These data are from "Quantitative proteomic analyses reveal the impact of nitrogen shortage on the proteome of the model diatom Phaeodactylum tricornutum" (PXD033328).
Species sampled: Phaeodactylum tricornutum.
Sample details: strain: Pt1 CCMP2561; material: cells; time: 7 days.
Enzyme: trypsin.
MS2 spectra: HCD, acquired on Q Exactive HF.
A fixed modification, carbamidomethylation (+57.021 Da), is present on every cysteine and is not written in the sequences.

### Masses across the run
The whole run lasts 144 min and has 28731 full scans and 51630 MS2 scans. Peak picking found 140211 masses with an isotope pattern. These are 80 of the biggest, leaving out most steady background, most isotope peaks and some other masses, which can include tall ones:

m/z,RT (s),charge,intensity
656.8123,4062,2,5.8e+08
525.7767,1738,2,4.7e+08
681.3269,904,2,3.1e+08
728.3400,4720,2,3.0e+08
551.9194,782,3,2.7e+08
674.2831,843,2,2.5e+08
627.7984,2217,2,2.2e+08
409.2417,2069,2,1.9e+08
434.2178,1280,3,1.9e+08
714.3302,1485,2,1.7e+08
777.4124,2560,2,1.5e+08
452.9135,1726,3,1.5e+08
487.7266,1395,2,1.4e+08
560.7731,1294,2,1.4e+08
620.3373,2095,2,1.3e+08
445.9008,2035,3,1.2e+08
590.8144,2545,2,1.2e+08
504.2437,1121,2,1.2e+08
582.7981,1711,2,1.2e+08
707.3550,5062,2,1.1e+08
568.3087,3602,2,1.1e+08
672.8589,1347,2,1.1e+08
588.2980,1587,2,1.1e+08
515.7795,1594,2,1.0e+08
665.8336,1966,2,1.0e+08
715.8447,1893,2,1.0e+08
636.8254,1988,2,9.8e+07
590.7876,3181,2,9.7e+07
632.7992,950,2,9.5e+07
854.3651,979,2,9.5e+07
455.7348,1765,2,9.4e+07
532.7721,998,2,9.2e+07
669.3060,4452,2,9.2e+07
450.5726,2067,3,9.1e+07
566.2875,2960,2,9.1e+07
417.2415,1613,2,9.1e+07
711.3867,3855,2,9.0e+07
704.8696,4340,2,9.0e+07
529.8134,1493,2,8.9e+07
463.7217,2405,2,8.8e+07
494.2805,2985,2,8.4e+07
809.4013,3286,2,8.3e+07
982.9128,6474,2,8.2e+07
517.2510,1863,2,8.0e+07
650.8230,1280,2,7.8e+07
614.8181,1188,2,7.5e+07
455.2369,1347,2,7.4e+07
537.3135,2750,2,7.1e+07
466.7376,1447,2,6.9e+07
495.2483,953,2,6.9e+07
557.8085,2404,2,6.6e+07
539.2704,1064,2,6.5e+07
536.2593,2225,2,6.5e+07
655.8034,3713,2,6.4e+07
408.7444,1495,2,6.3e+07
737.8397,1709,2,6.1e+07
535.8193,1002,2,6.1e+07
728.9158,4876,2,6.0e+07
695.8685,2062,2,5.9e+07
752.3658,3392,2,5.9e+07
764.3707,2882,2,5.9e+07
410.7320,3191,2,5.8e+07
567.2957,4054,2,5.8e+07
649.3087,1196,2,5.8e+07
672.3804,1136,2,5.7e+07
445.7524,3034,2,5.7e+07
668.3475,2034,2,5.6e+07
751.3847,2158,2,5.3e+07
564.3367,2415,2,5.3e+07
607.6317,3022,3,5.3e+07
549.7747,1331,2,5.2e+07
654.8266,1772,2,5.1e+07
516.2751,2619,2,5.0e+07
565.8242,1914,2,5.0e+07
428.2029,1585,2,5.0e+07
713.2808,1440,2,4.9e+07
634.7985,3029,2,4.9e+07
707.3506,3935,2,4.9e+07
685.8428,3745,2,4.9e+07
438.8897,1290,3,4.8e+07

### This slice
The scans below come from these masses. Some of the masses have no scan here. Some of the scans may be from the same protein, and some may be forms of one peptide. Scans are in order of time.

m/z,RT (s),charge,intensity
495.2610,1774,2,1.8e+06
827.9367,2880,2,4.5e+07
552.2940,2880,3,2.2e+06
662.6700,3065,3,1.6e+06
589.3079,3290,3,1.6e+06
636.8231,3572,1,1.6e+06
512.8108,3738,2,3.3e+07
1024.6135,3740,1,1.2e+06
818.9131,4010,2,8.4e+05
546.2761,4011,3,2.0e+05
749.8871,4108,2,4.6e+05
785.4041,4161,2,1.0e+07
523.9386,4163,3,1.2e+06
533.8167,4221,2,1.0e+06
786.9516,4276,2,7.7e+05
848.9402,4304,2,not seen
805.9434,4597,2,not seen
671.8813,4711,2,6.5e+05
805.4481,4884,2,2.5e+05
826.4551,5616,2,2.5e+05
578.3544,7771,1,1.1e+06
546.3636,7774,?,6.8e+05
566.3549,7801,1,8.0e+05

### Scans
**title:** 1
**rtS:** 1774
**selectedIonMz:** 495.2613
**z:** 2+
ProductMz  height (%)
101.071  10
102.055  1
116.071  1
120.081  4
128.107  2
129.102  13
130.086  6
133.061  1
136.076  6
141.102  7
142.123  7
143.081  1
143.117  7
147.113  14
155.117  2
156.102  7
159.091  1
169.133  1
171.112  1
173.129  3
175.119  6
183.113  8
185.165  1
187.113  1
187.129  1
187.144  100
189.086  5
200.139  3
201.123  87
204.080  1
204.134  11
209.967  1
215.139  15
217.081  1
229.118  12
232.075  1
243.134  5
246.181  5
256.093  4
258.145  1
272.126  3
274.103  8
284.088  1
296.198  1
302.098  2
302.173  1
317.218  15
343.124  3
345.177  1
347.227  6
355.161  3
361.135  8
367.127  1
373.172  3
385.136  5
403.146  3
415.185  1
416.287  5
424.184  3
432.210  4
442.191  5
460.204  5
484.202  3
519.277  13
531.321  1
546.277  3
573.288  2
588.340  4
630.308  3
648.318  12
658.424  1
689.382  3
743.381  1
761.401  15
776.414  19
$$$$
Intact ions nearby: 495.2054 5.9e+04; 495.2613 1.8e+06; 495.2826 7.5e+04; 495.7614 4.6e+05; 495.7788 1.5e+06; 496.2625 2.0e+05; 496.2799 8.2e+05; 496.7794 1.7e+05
Rank 1: DILEGDTVK (prob. 0.99)
Ion assignments: y1 at 147.113; y2 at 246.181; y3 at 347.227; y5 at 519.277; y6 at 648.318; y7 at 761.401; b2 at 229.118; y1-H2O at 129.102; y1-NH3 at 130.086; y6-H2O at 630.308; a2 at 201.123; internal-GDT-H2O at 256.093; internal-GDT at 274.103; internal-EGD-H2O at 284.088; internal-EGD at 302.098; internal-GDTV at 373.172; internal-EGDT at 403.146; internal-LEGD at 415.185; Imm-E at 102.055
Probable co-eluting peptide: TISTGDVLGK (2+, m/z 495.78): y2 at 204.134; b2 at 215.139; b3 at 302.173; y3 at 317.218; y4 at 416.287; y7 at 689.382; y8 at 776.414

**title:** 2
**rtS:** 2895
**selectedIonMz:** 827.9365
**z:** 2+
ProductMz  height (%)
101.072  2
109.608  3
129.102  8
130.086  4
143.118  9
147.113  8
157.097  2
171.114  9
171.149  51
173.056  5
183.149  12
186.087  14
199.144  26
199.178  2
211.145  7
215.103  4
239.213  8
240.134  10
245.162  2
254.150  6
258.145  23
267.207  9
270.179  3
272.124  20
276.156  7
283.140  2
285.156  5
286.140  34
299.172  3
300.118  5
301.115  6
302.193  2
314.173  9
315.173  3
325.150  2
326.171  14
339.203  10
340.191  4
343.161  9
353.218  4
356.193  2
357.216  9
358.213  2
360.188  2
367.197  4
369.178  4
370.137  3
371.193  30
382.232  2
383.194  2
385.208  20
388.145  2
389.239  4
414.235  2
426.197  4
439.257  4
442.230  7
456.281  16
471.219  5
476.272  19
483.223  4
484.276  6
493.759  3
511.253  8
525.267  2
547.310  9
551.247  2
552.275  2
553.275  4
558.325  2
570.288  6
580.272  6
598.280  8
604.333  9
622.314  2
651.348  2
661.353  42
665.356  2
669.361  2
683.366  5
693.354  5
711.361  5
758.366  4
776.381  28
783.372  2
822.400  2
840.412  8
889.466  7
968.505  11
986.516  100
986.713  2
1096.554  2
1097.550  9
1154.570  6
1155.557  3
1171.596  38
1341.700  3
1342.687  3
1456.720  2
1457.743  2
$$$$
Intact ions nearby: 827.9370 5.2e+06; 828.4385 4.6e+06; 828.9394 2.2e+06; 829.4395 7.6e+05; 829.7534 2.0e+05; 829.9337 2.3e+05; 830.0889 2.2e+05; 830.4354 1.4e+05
Rank 1: VVDGIGQPIDGGASLEK (prob. 0.99)
Ion assignments: y1 at 147.113; y2 at 276.156; y3 at 389.239; y4 at 476.272; y5 at 547.310; y6 at 604.333; y7 at 661.353; y8 at 776.381; y9 at 889.466; y10 at 986.516; y10²⁺ at 493.759; y12 at 1171.596; y14 at 1341.700; y15 at 1456.720; b2 at 199.144; b3 at 314.173; b4 at 371.193; b5 at 484.276; b7 at 669.361; y1-H2O at 129.102; y1-NH3 at 130.086; y2-H2O at 258.145; y8-H2O at 758.366; y10-H2O at 968.505; y11-H2O at 1096.554; y11-NH3 at 1097.550; y12-NH3 at 1154.570; b7-H2O at 651.348; a2 at 171.149; a5 at 456.281; internal-GI-CO at 143.118; internal-GI at 171.114; internal-DG at 173.056; internal-PI-CO at 183.149; internal-GQ at 186.087; internal-PI at 211.145; internal-VD at 215.103; internal-VDG at 272.124; internal-GQP at 283.140; internal-DGI at 286.140; internal-IGQ at 299.172; internal-DGGA at 301.115; internal-PID at 326.171; internal-QPI at 339.203; internal-DGIG at 343.161; internal-GIGQ at 356.193; internal-PIDG at 383.194; internal-VDGI at 385.208; internal-PIDGGA at 511.253; Imm-Q at 101.072

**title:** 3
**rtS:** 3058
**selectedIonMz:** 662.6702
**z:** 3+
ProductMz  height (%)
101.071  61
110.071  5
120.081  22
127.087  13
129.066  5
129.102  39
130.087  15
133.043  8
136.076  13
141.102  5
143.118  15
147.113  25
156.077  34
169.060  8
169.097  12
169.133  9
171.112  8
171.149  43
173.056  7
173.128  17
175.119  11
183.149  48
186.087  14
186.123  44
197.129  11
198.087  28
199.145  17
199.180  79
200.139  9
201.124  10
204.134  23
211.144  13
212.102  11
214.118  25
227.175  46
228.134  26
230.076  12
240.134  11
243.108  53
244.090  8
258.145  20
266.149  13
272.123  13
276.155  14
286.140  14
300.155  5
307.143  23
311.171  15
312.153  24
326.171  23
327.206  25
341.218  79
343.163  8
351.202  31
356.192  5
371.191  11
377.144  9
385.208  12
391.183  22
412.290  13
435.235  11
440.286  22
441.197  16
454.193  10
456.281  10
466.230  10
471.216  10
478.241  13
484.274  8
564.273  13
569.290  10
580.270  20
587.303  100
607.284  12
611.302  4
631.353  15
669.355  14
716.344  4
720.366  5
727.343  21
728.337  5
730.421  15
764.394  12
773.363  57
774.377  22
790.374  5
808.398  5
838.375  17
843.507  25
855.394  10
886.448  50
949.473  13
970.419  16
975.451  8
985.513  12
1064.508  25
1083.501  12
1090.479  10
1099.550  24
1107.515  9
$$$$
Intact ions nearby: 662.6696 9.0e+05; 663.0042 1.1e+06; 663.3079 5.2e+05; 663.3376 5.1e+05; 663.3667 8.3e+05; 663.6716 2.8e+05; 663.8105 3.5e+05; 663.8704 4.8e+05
Rank 1: VVDGIGQPIDGGASLEK[+43.0058]CK (prob. 0.40)
Ion assignments: y1 at 147.113; y2 at 307.143; y3 at 478.241; y4 at 607.284; y5 at 720.366; y10 at 1107.515; y15²⁺ at 808.398; b2 at 199.145; b4 at 371.191; b5 at 484.274; b7 at 669.355; y1-H2O at 129.102; y1-NH3 at 130.087; y6-NH3 at 790.374; y9-NH3 at 975.451; y10-NH3 at 1090.479; a2 at 171.149; a5 at 456.281; Imm-Q at 101.071; Imm-C(cam) at 133.043

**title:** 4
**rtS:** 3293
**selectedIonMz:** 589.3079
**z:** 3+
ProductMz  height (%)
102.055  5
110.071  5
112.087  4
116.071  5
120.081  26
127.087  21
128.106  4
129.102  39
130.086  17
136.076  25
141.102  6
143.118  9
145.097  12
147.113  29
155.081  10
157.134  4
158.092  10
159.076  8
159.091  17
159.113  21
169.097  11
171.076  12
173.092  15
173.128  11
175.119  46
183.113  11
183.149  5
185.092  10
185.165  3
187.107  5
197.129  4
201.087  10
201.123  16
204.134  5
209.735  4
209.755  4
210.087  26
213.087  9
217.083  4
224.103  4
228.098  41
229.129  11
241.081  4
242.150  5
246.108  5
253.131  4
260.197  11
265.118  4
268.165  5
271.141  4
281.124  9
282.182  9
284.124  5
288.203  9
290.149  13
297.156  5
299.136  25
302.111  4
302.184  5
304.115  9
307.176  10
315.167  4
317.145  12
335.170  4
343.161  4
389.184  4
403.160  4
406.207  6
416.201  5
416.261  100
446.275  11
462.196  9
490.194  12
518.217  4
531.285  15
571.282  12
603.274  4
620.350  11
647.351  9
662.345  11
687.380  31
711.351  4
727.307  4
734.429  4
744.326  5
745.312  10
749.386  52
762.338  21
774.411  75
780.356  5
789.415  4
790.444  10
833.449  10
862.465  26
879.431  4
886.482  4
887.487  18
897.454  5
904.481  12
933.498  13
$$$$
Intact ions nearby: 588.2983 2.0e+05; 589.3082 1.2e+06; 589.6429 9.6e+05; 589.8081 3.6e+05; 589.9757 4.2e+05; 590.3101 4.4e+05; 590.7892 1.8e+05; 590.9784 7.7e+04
Rank 1: K[+43.0058]YAETGSVISVGDGIAR (prob. 0.80); [+43.0058]-KYAETGSVISVGDGIAR (prob. 0.05)
Ion assignments (top candidate): y1 at 175.119; y4 at 416.261; y5 at 531.285; y7 at 687.380; y8 at 774.411; y9 at 887.487; b2 at 335.170; b3 at 406.207; b7 at 780.356; b8 at 879.431; y1-NH3 at 158.092; y2-NH3 at 229.129; y6-NH3 at 571.282; b3-NH3 at 389.184; b4-NH3 at 518.217; b7-H2O at 762.338; a2 at 307.176; internal-TGS-H2O at 228.098; internal-GIA at 242.150; internal-TGS at 246.108; internal-GDGI at 343.161; Imm-E at 102.055; Imm-R-NH3 at 112.087; Imm-Y at 136.076

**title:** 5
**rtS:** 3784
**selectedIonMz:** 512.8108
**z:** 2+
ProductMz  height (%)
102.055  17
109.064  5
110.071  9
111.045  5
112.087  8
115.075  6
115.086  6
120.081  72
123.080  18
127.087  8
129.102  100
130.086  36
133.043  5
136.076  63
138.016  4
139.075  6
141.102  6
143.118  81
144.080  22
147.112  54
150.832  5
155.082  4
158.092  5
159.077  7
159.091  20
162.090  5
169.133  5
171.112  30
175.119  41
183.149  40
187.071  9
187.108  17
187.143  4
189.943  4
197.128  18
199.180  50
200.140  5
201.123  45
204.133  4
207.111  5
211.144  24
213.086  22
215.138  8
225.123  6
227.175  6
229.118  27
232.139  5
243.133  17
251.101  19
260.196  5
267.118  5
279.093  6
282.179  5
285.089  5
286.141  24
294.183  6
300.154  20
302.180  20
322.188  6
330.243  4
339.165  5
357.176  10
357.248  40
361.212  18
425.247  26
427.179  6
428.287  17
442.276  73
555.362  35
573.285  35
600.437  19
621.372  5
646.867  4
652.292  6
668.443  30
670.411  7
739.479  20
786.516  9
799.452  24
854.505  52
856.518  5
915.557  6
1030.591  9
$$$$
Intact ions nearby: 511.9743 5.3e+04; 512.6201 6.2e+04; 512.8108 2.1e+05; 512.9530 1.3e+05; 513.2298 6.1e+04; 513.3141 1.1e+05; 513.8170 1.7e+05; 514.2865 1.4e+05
Rank 1: AVDALIPIGR (prob. 0.99)
Ion assignments: y1 at 175.119; y2 at 232.139; y4 at 442.276; y5 at 555.362; y6 at 668.443; y7 at 739.479; y8 at 854.505; b2 at 171.112; b3 at 286.141; b4 at 357.176; y1-NH3 at 158.092; y4-NH3 at 425.247; b4-H2O at 339.165; a2 at 143.118; internal-DAL at 300.154; Imm-R-NH3 at 112.087

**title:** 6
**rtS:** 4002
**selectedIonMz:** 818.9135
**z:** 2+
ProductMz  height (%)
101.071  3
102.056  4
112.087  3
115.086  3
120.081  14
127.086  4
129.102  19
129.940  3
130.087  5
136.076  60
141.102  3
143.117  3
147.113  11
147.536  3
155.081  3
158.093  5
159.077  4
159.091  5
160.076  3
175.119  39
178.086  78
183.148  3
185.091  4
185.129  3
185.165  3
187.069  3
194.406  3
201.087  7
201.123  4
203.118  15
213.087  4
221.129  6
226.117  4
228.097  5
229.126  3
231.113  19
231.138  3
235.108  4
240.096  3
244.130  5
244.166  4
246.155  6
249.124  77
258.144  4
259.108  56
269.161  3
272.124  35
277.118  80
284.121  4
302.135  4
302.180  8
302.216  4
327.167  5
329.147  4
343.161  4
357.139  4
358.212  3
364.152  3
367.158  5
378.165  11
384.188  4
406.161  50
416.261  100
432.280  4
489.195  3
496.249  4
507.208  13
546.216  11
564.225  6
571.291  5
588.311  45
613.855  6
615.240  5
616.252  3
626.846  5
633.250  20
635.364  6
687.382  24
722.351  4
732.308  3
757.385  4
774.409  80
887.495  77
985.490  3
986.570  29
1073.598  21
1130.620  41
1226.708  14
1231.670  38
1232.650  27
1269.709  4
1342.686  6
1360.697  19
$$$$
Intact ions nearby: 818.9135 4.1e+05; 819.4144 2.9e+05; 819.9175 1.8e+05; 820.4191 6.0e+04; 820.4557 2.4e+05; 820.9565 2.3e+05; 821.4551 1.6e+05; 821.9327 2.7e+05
Rank 1: [+42.0106]-YAETGSVISVGDGIAR (prob. 0.85)
Ion assignments: y1 at 175.119; y2 at 246.155; y4 at 416.261; y6 at 588.311; y7 at 687.382; y8 at 774.409; y9 at 887.495; y10 at 986.570; y11 at 1073.598; y12 at 1130.620; y13 at 1231.670; y14 at 1360.697; b2 at 277.118; b3 at 406.161; b4 at 507.208; b5 at 564.225; y1-NH3 at 158.093; y2-NH3 at 229.126; y6-NH3 at 571.291; y8-NH3 at 757.385; y14-H2O at 1342.686; b2-H2O at 259.108; b4-H2O at 489.195; b5-H2O at 546.216; b6-H2O at 633.250; b7-H2O at 732.308; a1 at 178.086; a2 at 249.124; a3 at 378.165; internal-TG at 159.077; internal-IA at 185.129; internal-AE at 201.087; internal-IS at 201.123; internal-GSV-H2O at 226.117; internal-GSV at 244.130; internal-VGD at 272.124; internal-AET at 302.135; internal-VGDG at 329.147; internal-GDGI at 343.161; Imm-E at 102.056; Imm-R-NH3 at 112.087; Imm-Y at 136.076

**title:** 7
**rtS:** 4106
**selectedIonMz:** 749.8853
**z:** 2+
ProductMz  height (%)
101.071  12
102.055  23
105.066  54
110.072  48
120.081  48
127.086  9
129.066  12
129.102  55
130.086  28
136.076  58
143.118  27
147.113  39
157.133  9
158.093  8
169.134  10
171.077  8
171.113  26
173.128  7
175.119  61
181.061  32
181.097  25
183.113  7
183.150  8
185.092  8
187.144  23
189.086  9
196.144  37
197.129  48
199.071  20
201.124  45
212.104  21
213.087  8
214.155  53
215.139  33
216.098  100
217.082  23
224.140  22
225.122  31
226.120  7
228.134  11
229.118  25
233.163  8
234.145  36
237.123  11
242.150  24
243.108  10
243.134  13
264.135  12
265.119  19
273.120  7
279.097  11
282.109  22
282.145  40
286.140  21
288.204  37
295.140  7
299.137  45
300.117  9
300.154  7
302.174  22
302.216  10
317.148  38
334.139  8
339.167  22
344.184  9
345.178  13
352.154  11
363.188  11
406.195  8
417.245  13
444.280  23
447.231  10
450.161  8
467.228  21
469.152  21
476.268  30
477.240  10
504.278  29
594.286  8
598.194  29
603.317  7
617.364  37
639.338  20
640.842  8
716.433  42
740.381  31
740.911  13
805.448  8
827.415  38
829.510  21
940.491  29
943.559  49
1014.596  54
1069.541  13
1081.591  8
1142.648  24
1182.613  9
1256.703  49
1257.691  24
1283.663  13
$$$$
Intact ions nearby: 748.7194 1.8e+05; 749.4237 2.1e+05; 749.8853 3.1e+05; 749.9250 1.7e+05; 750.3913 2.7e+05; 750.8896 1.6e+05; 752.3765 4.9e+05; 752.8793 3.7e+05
Rank 1: SQTLELSTYLESK (prob. 0.99)
Ion assignments: y1 at 147.113; y2 at 234.145; y3 at 363.188; y4 at 476.268; y5 at 639.338; y6 at 740.381; y7 at 827.415; y8 at 940.491; y9 at 1069.541; y10 at 1182.613; y11 at 1283.663; b2 at 216.098; b3 at 317.148; y1-H2O at 129.102; y1-NH3 at 130.086; y3-H2O at 345.178; b2-NH3 at 199.071; b3-H2O at 299.137; b3-NH3 at 300.117; internal-LST at 302.174; internal-TLE at 344.184; internal-YLE at 406.195; Imm-Q at 101.071; Imm-E at 102.055; Imm-Y at 136.076

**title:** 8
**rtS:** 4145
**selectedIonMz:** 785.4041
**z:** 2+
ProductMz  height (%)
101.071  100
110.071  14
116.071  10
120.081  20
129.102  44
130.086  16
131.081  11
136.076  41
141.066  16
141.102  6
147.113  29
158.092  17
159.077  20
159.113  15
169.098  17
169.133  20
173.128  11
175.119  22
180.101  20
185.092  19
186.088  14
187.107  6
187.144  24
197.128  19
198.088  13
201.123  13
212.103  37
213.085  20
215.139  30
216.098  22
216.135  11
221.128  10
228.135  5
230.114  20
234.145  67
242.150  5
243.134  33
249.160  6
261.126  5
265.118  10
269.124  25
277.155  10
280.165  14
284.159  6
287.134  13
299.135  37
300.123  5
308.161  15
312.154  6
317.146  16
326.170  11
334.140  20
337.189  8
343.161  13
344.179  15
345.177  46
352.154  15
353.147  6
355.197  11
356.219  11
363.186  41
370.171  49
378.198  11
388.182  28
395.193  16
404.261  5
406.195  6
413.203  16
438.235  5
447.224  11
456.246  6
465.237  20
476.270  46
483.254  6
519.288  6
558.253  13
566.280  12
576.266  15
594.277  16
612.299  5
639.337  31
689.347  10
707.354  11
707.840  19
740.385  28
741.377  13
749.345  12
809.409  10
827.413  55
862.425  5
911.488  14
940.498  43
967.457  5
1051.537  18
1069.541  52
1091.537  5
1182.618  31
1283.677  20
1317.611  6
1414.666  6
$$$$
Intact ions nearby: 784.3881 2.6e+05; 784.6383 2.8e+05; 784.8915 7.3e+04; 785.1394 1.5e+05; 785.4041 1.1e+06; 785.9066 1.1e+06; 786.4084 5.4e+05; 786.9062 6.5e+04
Compared with scan 7, this peptide measures about 71.04 Da heavier. Recurring here: that scan's y4, y5, y6, y7, y8, y9, y10 and y11. Moved by the same mass: that scan's b2 to 287.134 (b3 here), b3 to 388.182 (b4 here).
Rank 1: ASQTLELSTYLESK (prob. 0.99)
Ion assignments: y1 at 147.113; y2 at 234.145; y3 at 363.186; y4 at 476.270; y5 at 639.337; y6 at 740.385; y7 at 827.413; y8 at 940.498; y9 at 1069.541; y10 at 1182.618; y11 at 1283.677; b2 at 159.077; b3 at 287.134; b4 at 388.182; y1-H2O at 129.102; y1-NH3 at 130.086; y2-H2O at 216.135; y3-H2O at 345.177; y7-H2O at 809.409; y9-H2O at 1051.537; y13-NH3²⁺ at 741.377; b2-H2O at 141.066; b3-H2O at 269.124; b4-H2O at 370.171; b5-H2O at 483.254; b6-H2O at 612.299; a2 at 131.081; internal-LS-CO at 173.128; internal-TL-CO at 187.144; internal-TL-H2O at 197.128; internal-SQ-H2O at 198.088; internal-LS at 201.123; internal-QT-H2O at 212.103; internal-TL at 215.139; internal-SQ at 216.098; internal-QT at 230.114; internal-LE at 243.134; internal-YL-CO at 249.160; internal-TY at 265.118; internal-YL at 277.155; internal-SQT-H2O at 299.135; internal-SQT at 317.146; internal-TLE-H2O at 326.170; internal-TLE at 344.179; internal-LEL at 356.219; internal-YLE at 406.195; internal-LSTY at 465.237; Imm-Q at 101.071; Imm-Y at 136.076

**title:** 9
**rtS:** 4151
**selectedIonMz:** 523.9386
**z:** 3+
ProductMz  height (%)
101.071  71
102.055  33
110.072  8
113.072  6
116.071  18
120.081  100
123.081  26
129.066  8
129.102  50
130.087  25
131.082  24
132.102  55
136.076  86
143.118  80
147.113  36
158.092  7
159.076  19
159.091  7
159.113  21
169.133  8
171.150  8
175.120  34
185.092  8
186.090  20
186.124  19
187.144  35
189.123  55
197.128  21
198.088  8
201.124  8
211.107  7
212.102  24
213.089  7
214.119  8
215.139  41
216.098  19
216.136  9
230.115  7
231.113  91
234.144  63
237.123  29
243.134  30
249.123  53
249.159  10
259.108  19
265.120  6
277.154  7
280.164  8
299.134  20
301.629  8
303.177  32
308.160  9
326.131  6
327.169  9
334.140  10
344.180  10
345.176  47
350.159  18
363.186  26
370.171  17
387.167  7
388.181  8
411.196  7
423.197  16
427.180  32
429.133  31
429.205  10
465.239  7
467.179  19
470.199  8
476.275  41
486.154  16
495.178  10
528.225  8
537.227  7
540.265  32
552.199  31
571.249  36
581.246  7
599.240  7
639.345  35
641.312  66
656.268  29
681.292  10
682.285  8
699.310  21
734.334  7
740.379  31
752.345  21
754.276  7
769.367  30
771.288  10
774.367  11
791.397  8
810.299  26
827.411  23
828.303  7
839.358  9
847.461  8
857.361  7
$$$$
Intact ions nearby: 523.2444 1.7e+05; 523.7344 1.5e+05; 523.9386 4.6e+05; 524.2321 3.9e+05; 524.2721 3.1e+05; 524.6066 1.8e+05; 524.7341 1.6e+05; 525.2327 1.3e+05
The same neutral mass as scan 8, at another charge and at about the same time. Recurring here: that scan's b2, b4, y1, y2, y3, y4, y6 and y7.
Rank 1: ASQTLELSTYLESK (prob. 0.99)
Ion assignments: y1 at 147.113; y2 at 234.144; y3 at 363.186; y4 at 476.275; y6 at 740.379; y7 at 827.411; b2 at 159.076; b4 at 388.181; y1-H2O at 129.102; y1-NH3 at 130.087; y2-H2O at 216.136; y3-H2O at 345.176; b4-H2O at 370.171; a2 at 131.082; internal-TLE at 344.180; Imm-Q at 101.071; Imm-E at 102.055; Imm-Y at 136.076

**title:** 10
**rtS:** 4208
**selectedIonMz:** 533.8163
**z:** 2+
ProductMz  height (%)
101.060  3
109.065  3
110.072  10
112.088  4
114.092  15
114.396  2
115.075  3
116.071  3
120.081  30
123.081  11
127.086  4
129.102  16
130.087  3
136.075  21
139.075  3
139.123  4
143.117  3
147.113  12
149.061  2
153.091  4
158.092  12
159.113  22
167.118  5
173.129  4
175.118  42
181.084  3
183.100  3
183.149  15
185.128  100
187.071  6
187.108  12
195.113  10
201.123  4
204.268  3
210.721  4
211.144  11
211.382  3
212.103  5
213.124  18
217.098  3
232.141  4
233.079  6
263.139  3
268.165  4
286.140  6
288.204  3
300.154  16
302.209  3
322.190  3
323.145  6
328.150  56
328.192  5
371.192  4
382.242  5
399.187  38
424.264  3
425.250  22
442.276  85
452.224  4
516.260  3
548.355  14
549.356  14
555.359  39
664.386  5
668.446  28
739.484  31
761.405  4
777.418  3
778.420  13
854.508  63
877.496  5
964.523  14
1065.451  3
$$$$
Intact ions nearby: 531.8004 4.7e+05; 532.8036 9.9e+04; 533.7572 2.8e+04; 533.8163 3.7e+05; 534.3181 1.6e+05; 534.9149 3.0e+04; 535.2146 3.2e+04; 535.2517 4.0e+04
Relative to scan 5, the neutral mass is about 42.01 Da heavier. The peaks in common include scan 5's y1, y2, y4, y5, y6, y7 and y8. Shifted by that mass: scan 5's b2 to 213.124, b3 to 328.150, b4 to 399.187.
Rank 1: [+42.0106]-AVDALIPIGR (prob. 0.90)
Ion assignments: y1 at 175.118; y2 at 232.141; y4 at 442.276; y5 at 555.359; y6 at 668.446; y7 at 739.484; y8 at 854.508; b2 at 213.124; b3 at 328.150; b4 at 399.187; y1-NH3 at 158.092; y4-H2O at 424.264; y4-NH3 at 425.250; b2-H2O at 195.113; a2 at 185.128; a3 at 300.154; a4 at 371.192; internal-IP-CO at 183.149; internal-DA at 187.071; internal-IP at 211.144; internal-PIG at 268.165; internal-VDA at 286.140; Imm-R-NH3 at 112.088

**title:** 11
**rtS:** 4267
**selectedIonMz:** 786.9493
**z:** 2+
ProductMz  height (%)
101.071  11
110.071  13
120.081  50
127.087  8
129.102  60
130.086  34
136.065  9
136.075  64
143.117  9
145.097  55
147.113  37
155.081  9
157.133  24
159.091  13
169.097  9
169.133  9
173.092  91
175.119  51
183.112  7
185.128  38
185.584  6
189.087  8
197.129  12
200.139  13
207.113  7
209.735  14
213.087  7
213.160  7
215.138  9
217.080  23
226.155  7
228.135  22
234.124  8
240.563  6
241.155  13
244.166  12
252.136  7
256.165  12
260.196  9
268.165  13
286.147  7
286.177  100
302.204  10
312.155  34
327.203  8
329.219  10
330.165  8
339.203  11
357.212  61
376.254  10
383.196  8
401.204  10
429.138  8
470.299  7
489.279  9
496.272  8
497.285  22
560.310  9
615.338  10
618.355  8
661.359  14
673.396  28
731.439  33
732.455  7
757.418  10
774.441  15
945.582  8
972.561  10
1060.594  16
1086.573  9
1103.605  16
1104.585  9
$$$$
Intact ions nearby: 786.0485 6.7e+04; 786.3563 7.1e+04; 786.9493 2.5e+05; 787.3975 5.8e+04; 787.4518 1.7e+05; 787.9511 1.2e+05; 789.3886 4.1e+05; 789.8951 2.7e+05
Rank 1: none found

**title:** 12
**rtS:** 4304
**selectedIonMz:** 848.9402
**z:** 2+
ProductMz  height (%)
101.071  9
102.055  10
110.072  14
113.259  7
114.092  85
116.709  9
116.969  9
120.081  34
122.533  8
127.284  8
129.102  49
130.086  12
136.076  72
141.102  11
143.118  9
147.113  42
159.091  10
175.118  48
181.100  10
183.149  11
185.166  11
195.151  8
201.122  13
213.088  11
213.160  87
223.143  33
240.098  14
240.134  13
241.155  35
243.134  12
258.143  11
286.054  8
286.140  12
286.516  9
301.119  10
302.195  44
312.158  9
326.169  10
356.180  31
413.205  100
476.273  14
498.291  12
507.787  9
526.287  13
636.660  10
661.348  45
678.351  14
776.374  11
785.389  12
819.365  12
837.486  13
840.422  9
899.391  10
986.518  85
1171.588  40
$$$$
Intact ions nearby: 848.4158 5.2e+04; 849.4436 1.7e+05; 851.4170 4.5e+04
Relative to scan 2, this peptide measures about 42.01 Da heavier. Shared peaks include scan 2's y1, y4, y7, y8, y10 and y12. Moved by the same mass: that scan's b2 to 241.155, b3 to 356.180, b4 to 413.205, b5 to 526.287.
Rank 1: [+42.0106]-VVDGIGQPIDGGASLEK (prob. 0.90)
Ion assignments: y1 at 147.113; y4 at 476.273; y7 at 661.348; y8 at 776.374; y10 at 986.518; y12 at 1171.588; b2 at 241.155; b3 at 356.180; b4 at 413.205; b5 at 526.287; y1-H2O at 129.102; y1-NH3 at 130.086; y2-H2O at 258.143; b2-H2O at 223.143; a1 at 114.092; a2 at 213.160; a5 at 498.291; p-NH3²⁺ at 840.422; internal-SL at 201.122; internal-LE at 243.134; internal-DGI at 286.140; internal-PID at 326.169; Imm-Q at 101.071; Imm-E at 102.055

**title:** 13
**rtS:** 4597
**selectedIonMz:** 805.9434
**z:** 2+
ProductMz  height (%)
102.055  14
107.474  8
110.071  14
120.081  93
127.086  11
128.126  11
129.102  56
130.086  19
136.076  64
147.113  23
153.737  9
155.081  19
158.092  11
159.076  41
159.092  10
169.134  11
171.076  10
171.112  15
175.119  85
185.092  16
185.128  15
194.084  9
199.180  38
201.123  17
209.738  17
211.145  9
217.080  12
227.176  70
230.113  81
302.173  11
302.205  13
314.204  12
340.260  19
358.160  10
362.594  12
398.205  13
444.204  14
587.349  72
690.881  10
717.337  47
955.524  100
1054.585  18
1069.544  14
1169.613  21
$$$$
Rank 1: TGAIVDVPVGN[+0.9840]ELLGR (prob. 0.85)
Ion assignments: y1 at 175.119; y5 at 587.349; y9 at 955.524; y10 at 1054.585; y11 at 1169.613; b2 at 159.076; b3 at 230.113; y1-NH3 at 158.092; internal-N[+0.9840]EL at 358.160; Imm-E at 102.055

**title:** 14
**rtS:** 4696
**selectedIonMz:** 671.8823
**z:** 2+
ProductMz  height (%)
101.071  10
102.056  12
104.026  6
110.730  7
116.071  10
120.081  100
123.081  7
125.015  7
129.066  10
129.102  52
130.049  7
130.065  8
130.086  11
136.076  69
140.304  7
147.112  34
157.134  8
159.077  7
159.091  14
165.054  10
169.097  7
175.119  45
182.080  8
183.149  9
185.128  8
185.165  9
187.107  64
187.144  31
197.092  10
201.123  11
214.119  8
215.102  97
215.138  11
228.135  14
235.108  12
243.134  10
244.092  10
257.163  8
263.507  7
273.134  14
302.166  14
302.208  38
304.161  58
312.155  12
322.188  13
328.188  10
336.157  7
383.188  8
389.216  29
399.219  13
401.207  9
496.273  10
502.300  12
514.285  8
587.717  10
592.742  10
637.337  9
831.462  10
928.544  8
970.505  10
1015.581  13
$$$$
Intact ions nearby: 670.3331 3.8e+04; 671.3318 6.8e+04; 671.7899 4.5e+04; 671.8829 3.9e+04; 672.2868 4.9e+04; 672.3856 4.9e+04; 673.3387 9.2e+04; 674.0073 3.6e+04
Rank 1: [+42.0106]-TAIAIDTIINQK (prob. 0.80)
Ion assignments: y1 at 147.112; y3 at 389.216; y4 at 502.300; y7 at 831.462; y9 at 1015.581; b2 at 215.102; b3 at 328.188; y1-H2O at 129.102; y1-NH3 at 130.086; y2-H2O at 257.163; b2-H2O at 197.092; a1 at 116.071; a2 at 187.107; internal-AIDT at 401.207; Imm-Q at 101.071

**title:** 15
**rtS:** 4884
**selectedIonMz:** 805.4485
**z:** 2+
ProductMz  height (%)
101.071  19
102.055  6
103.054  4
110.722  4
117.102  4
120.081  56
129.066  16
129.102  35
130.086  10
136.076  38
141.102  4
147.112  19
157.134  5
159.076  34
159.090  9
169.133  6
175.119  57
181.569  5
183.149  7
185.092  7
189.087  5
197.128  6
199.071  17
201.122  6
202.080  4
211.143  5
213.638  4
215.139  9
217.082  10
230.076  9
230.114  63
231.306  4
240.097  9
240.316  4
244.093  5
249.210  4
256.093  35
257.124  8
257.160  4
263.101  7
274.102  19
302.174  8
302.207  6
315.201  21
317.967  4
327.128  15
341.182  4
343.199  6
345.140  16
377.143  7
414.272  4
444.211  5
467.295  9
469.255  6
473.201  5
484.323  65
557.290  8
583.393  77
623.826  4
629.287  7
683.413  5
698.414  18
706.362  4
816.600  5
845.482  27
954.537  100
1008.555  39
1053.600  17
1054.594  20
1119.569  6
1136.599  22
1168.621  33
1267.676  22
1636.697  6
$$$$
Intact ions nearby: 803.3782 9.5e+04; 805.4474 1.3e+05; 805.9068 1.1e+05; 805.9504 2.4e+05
Relative to scan 13, the neutral mass is about 0.99 Da lighter. Shared peaks include scan 13's b2, b3 and y1. Moved by the same mass: scan 13's y9 to 954.537, y10 to 1053.600, y11 to 1168.621.
Rank 1: TGAIVDVPVGNELLGR (prob. 0.90)
Ion assignments: y1 at 175.119; y9 at 954.537; y10 at 1053.600; y11 at 1168.621; y12 at 1267.676; b2 at 159.076; b3 at 230.114; b4 at 343.199; b6 at 557.290; y9-NH3²⁺ at 469.255; a4 at 315.201; Imm-E at 102.055
Probable co-eluting peptide: DTGAQQYFDVPLVR (2+, m/z 804.90): b2 at 217.082; b3 at 274.102; b4 at 345.140; b5 at 473.201; y4 at 484.323; y5 at 583.393; y6 at 698.414; y7 at 845.482; y9 at 1136.599

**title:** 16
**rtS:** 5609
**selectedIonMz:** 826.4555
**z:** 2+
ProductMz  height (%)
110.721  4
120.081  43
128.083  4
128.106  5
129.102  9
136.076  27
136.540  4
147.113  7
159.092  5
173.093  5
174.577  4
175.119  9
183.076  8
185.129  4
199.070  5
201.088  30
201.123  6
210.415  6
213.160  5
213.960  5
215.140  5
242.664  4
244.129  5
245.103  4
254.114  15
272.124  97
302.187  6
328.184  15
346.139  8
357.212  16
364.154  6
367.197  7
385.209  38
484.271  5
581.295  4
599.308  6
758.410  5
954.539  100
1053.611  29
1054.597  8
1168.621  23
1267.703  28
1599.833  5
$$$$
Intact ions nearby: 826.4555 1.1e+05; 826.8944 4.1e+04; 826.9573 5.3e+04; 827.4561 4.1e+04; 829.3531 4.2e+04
Relative to scan 15, this peptide measures about 42.01 Da heavier. The peaks in common include scan 15's y1, y9, y10, y11 and y12. Shifted by that mass: that scan's b2 to 201.088, b3 to 272.124, b4 to 385.209, b6 to 599.308.
Rank 1: [+42.0106]-TGAIVDVPVGNELLGR (prob. 0.85)
Ion assignments: y1 at 175.119; y7 at 758.410; y9 at 954.539; y10 at 1053.611; y11 at 1168.621; y12 at 1267.703; b2 at 201.088; b3 at 272.124; b4 at 385.209; b5 at 484.271; b6 at 599.308; b2-H2O at 183.076; b3-H2O at 254.114; b4-H2O at 367.197; b6-H2O at 581.295; a2 at 173.093; a3 at 244.129; a4 at 357.212; internal-AI at 185.129; internal-IV at 213.160; internal-IVD at 328.184

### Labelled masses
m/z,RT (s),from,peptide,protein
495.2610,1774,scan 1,DILEGDTVK,ATP synthase subunit alpha (A0A8J9S2W4)
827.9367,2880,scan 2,VVDGIGQPIDGGASLEK,ATP synthase subunit alpha (A0A8J9S2W4)
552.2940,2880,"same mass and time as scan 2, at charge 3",VVDGIGQPIDGGASLEK,ATP synthase subunit alpha (A0A8J9S2W4)
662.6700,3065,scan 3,VVDGIGQPIDGGASLEK[+43.0058]CK (only a guess),"ATP synthase subunit alpha (A0A8J9S2W4), if the peptide is right"
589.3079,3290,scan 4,K[+43.0058]YAETGSVISVGDGIAR (site uncertain),ATP synthase subunit alpha (A0A8J9S2W4)
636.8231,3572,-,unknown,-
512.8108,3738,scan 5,AVDALIPIGR,ATP synthase subunit alpha (A0A8J9S2W4)
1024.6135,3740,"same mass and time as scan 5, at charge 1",AVDALIPIGR,ATP synthase subunit alpha (A0A8J9S2W4)
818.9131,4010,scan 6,[+42.0106]-YAETGSVISVGDGIAR,ATP synthase subunit alpha (A0A8J9S2W4)
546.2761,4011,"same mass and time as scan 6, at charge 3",[+42.0106]-YAETGSVISVGDGIAR,ATP synthase subunit alpha (A0A8J9S2W4)
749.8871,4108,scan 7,SQTLELSTYLESK,ATP synthase subunit alpha (A0A8J9S2W4)
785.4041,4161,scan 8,ASQTLELSTYLESK,ATP synthase subunit alpha (A0A8J9S2W4)
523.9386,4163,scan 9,ASQTLELSTYLESK,ATP synthase subunit alpha (A0A8J9S2W4)
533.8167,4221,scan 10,[+42.0106]-AVDALIPIGR,ATP synthase subunit alpha (A0A8J9S2W4)
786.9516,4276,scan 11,unknown,-
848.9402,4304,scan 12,[+42.0106]-VVDGIGQPIDGGASLEK,ATP synthase subunit alpha (A0A8J9S2W4)
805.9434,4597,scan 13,TGAIVDVPVGN[+0.9840]ELLGR,ATP synthase subunit alpha (A0A8J9S2W4)
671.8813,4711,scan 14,[+42.0106]-TAIAIDTIINQK (uncertain),"ATP synthase subunit alpha (A0A8J9S2W4), if the peptide is right"
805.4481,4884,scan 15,TGAIVDVPVGNELLGR,ATP synthase subunit alpha (A0A8J9S2W4)
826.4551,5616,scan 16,[+42.0106]-TGAIVDVPVGNELLGR,ATP synthase subunit alpha (A0A8J9S2W4)
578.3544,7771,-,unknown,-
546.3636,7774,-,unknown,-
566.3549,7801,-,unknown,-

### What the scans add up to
- Scans 1, 2, 4, 5, 6, 7, 8, 9, 10, 12, 13, 15 and 16: 8 peptides of ATP synthase subunit alpha (PTTT1_LOCUS15819, A0A8J9S2W4). These scans cover residues 16-29, 42-58, 99-107, 109-141 and 170-179 of its 523 residues. Scans 3 and 14 may belong here too.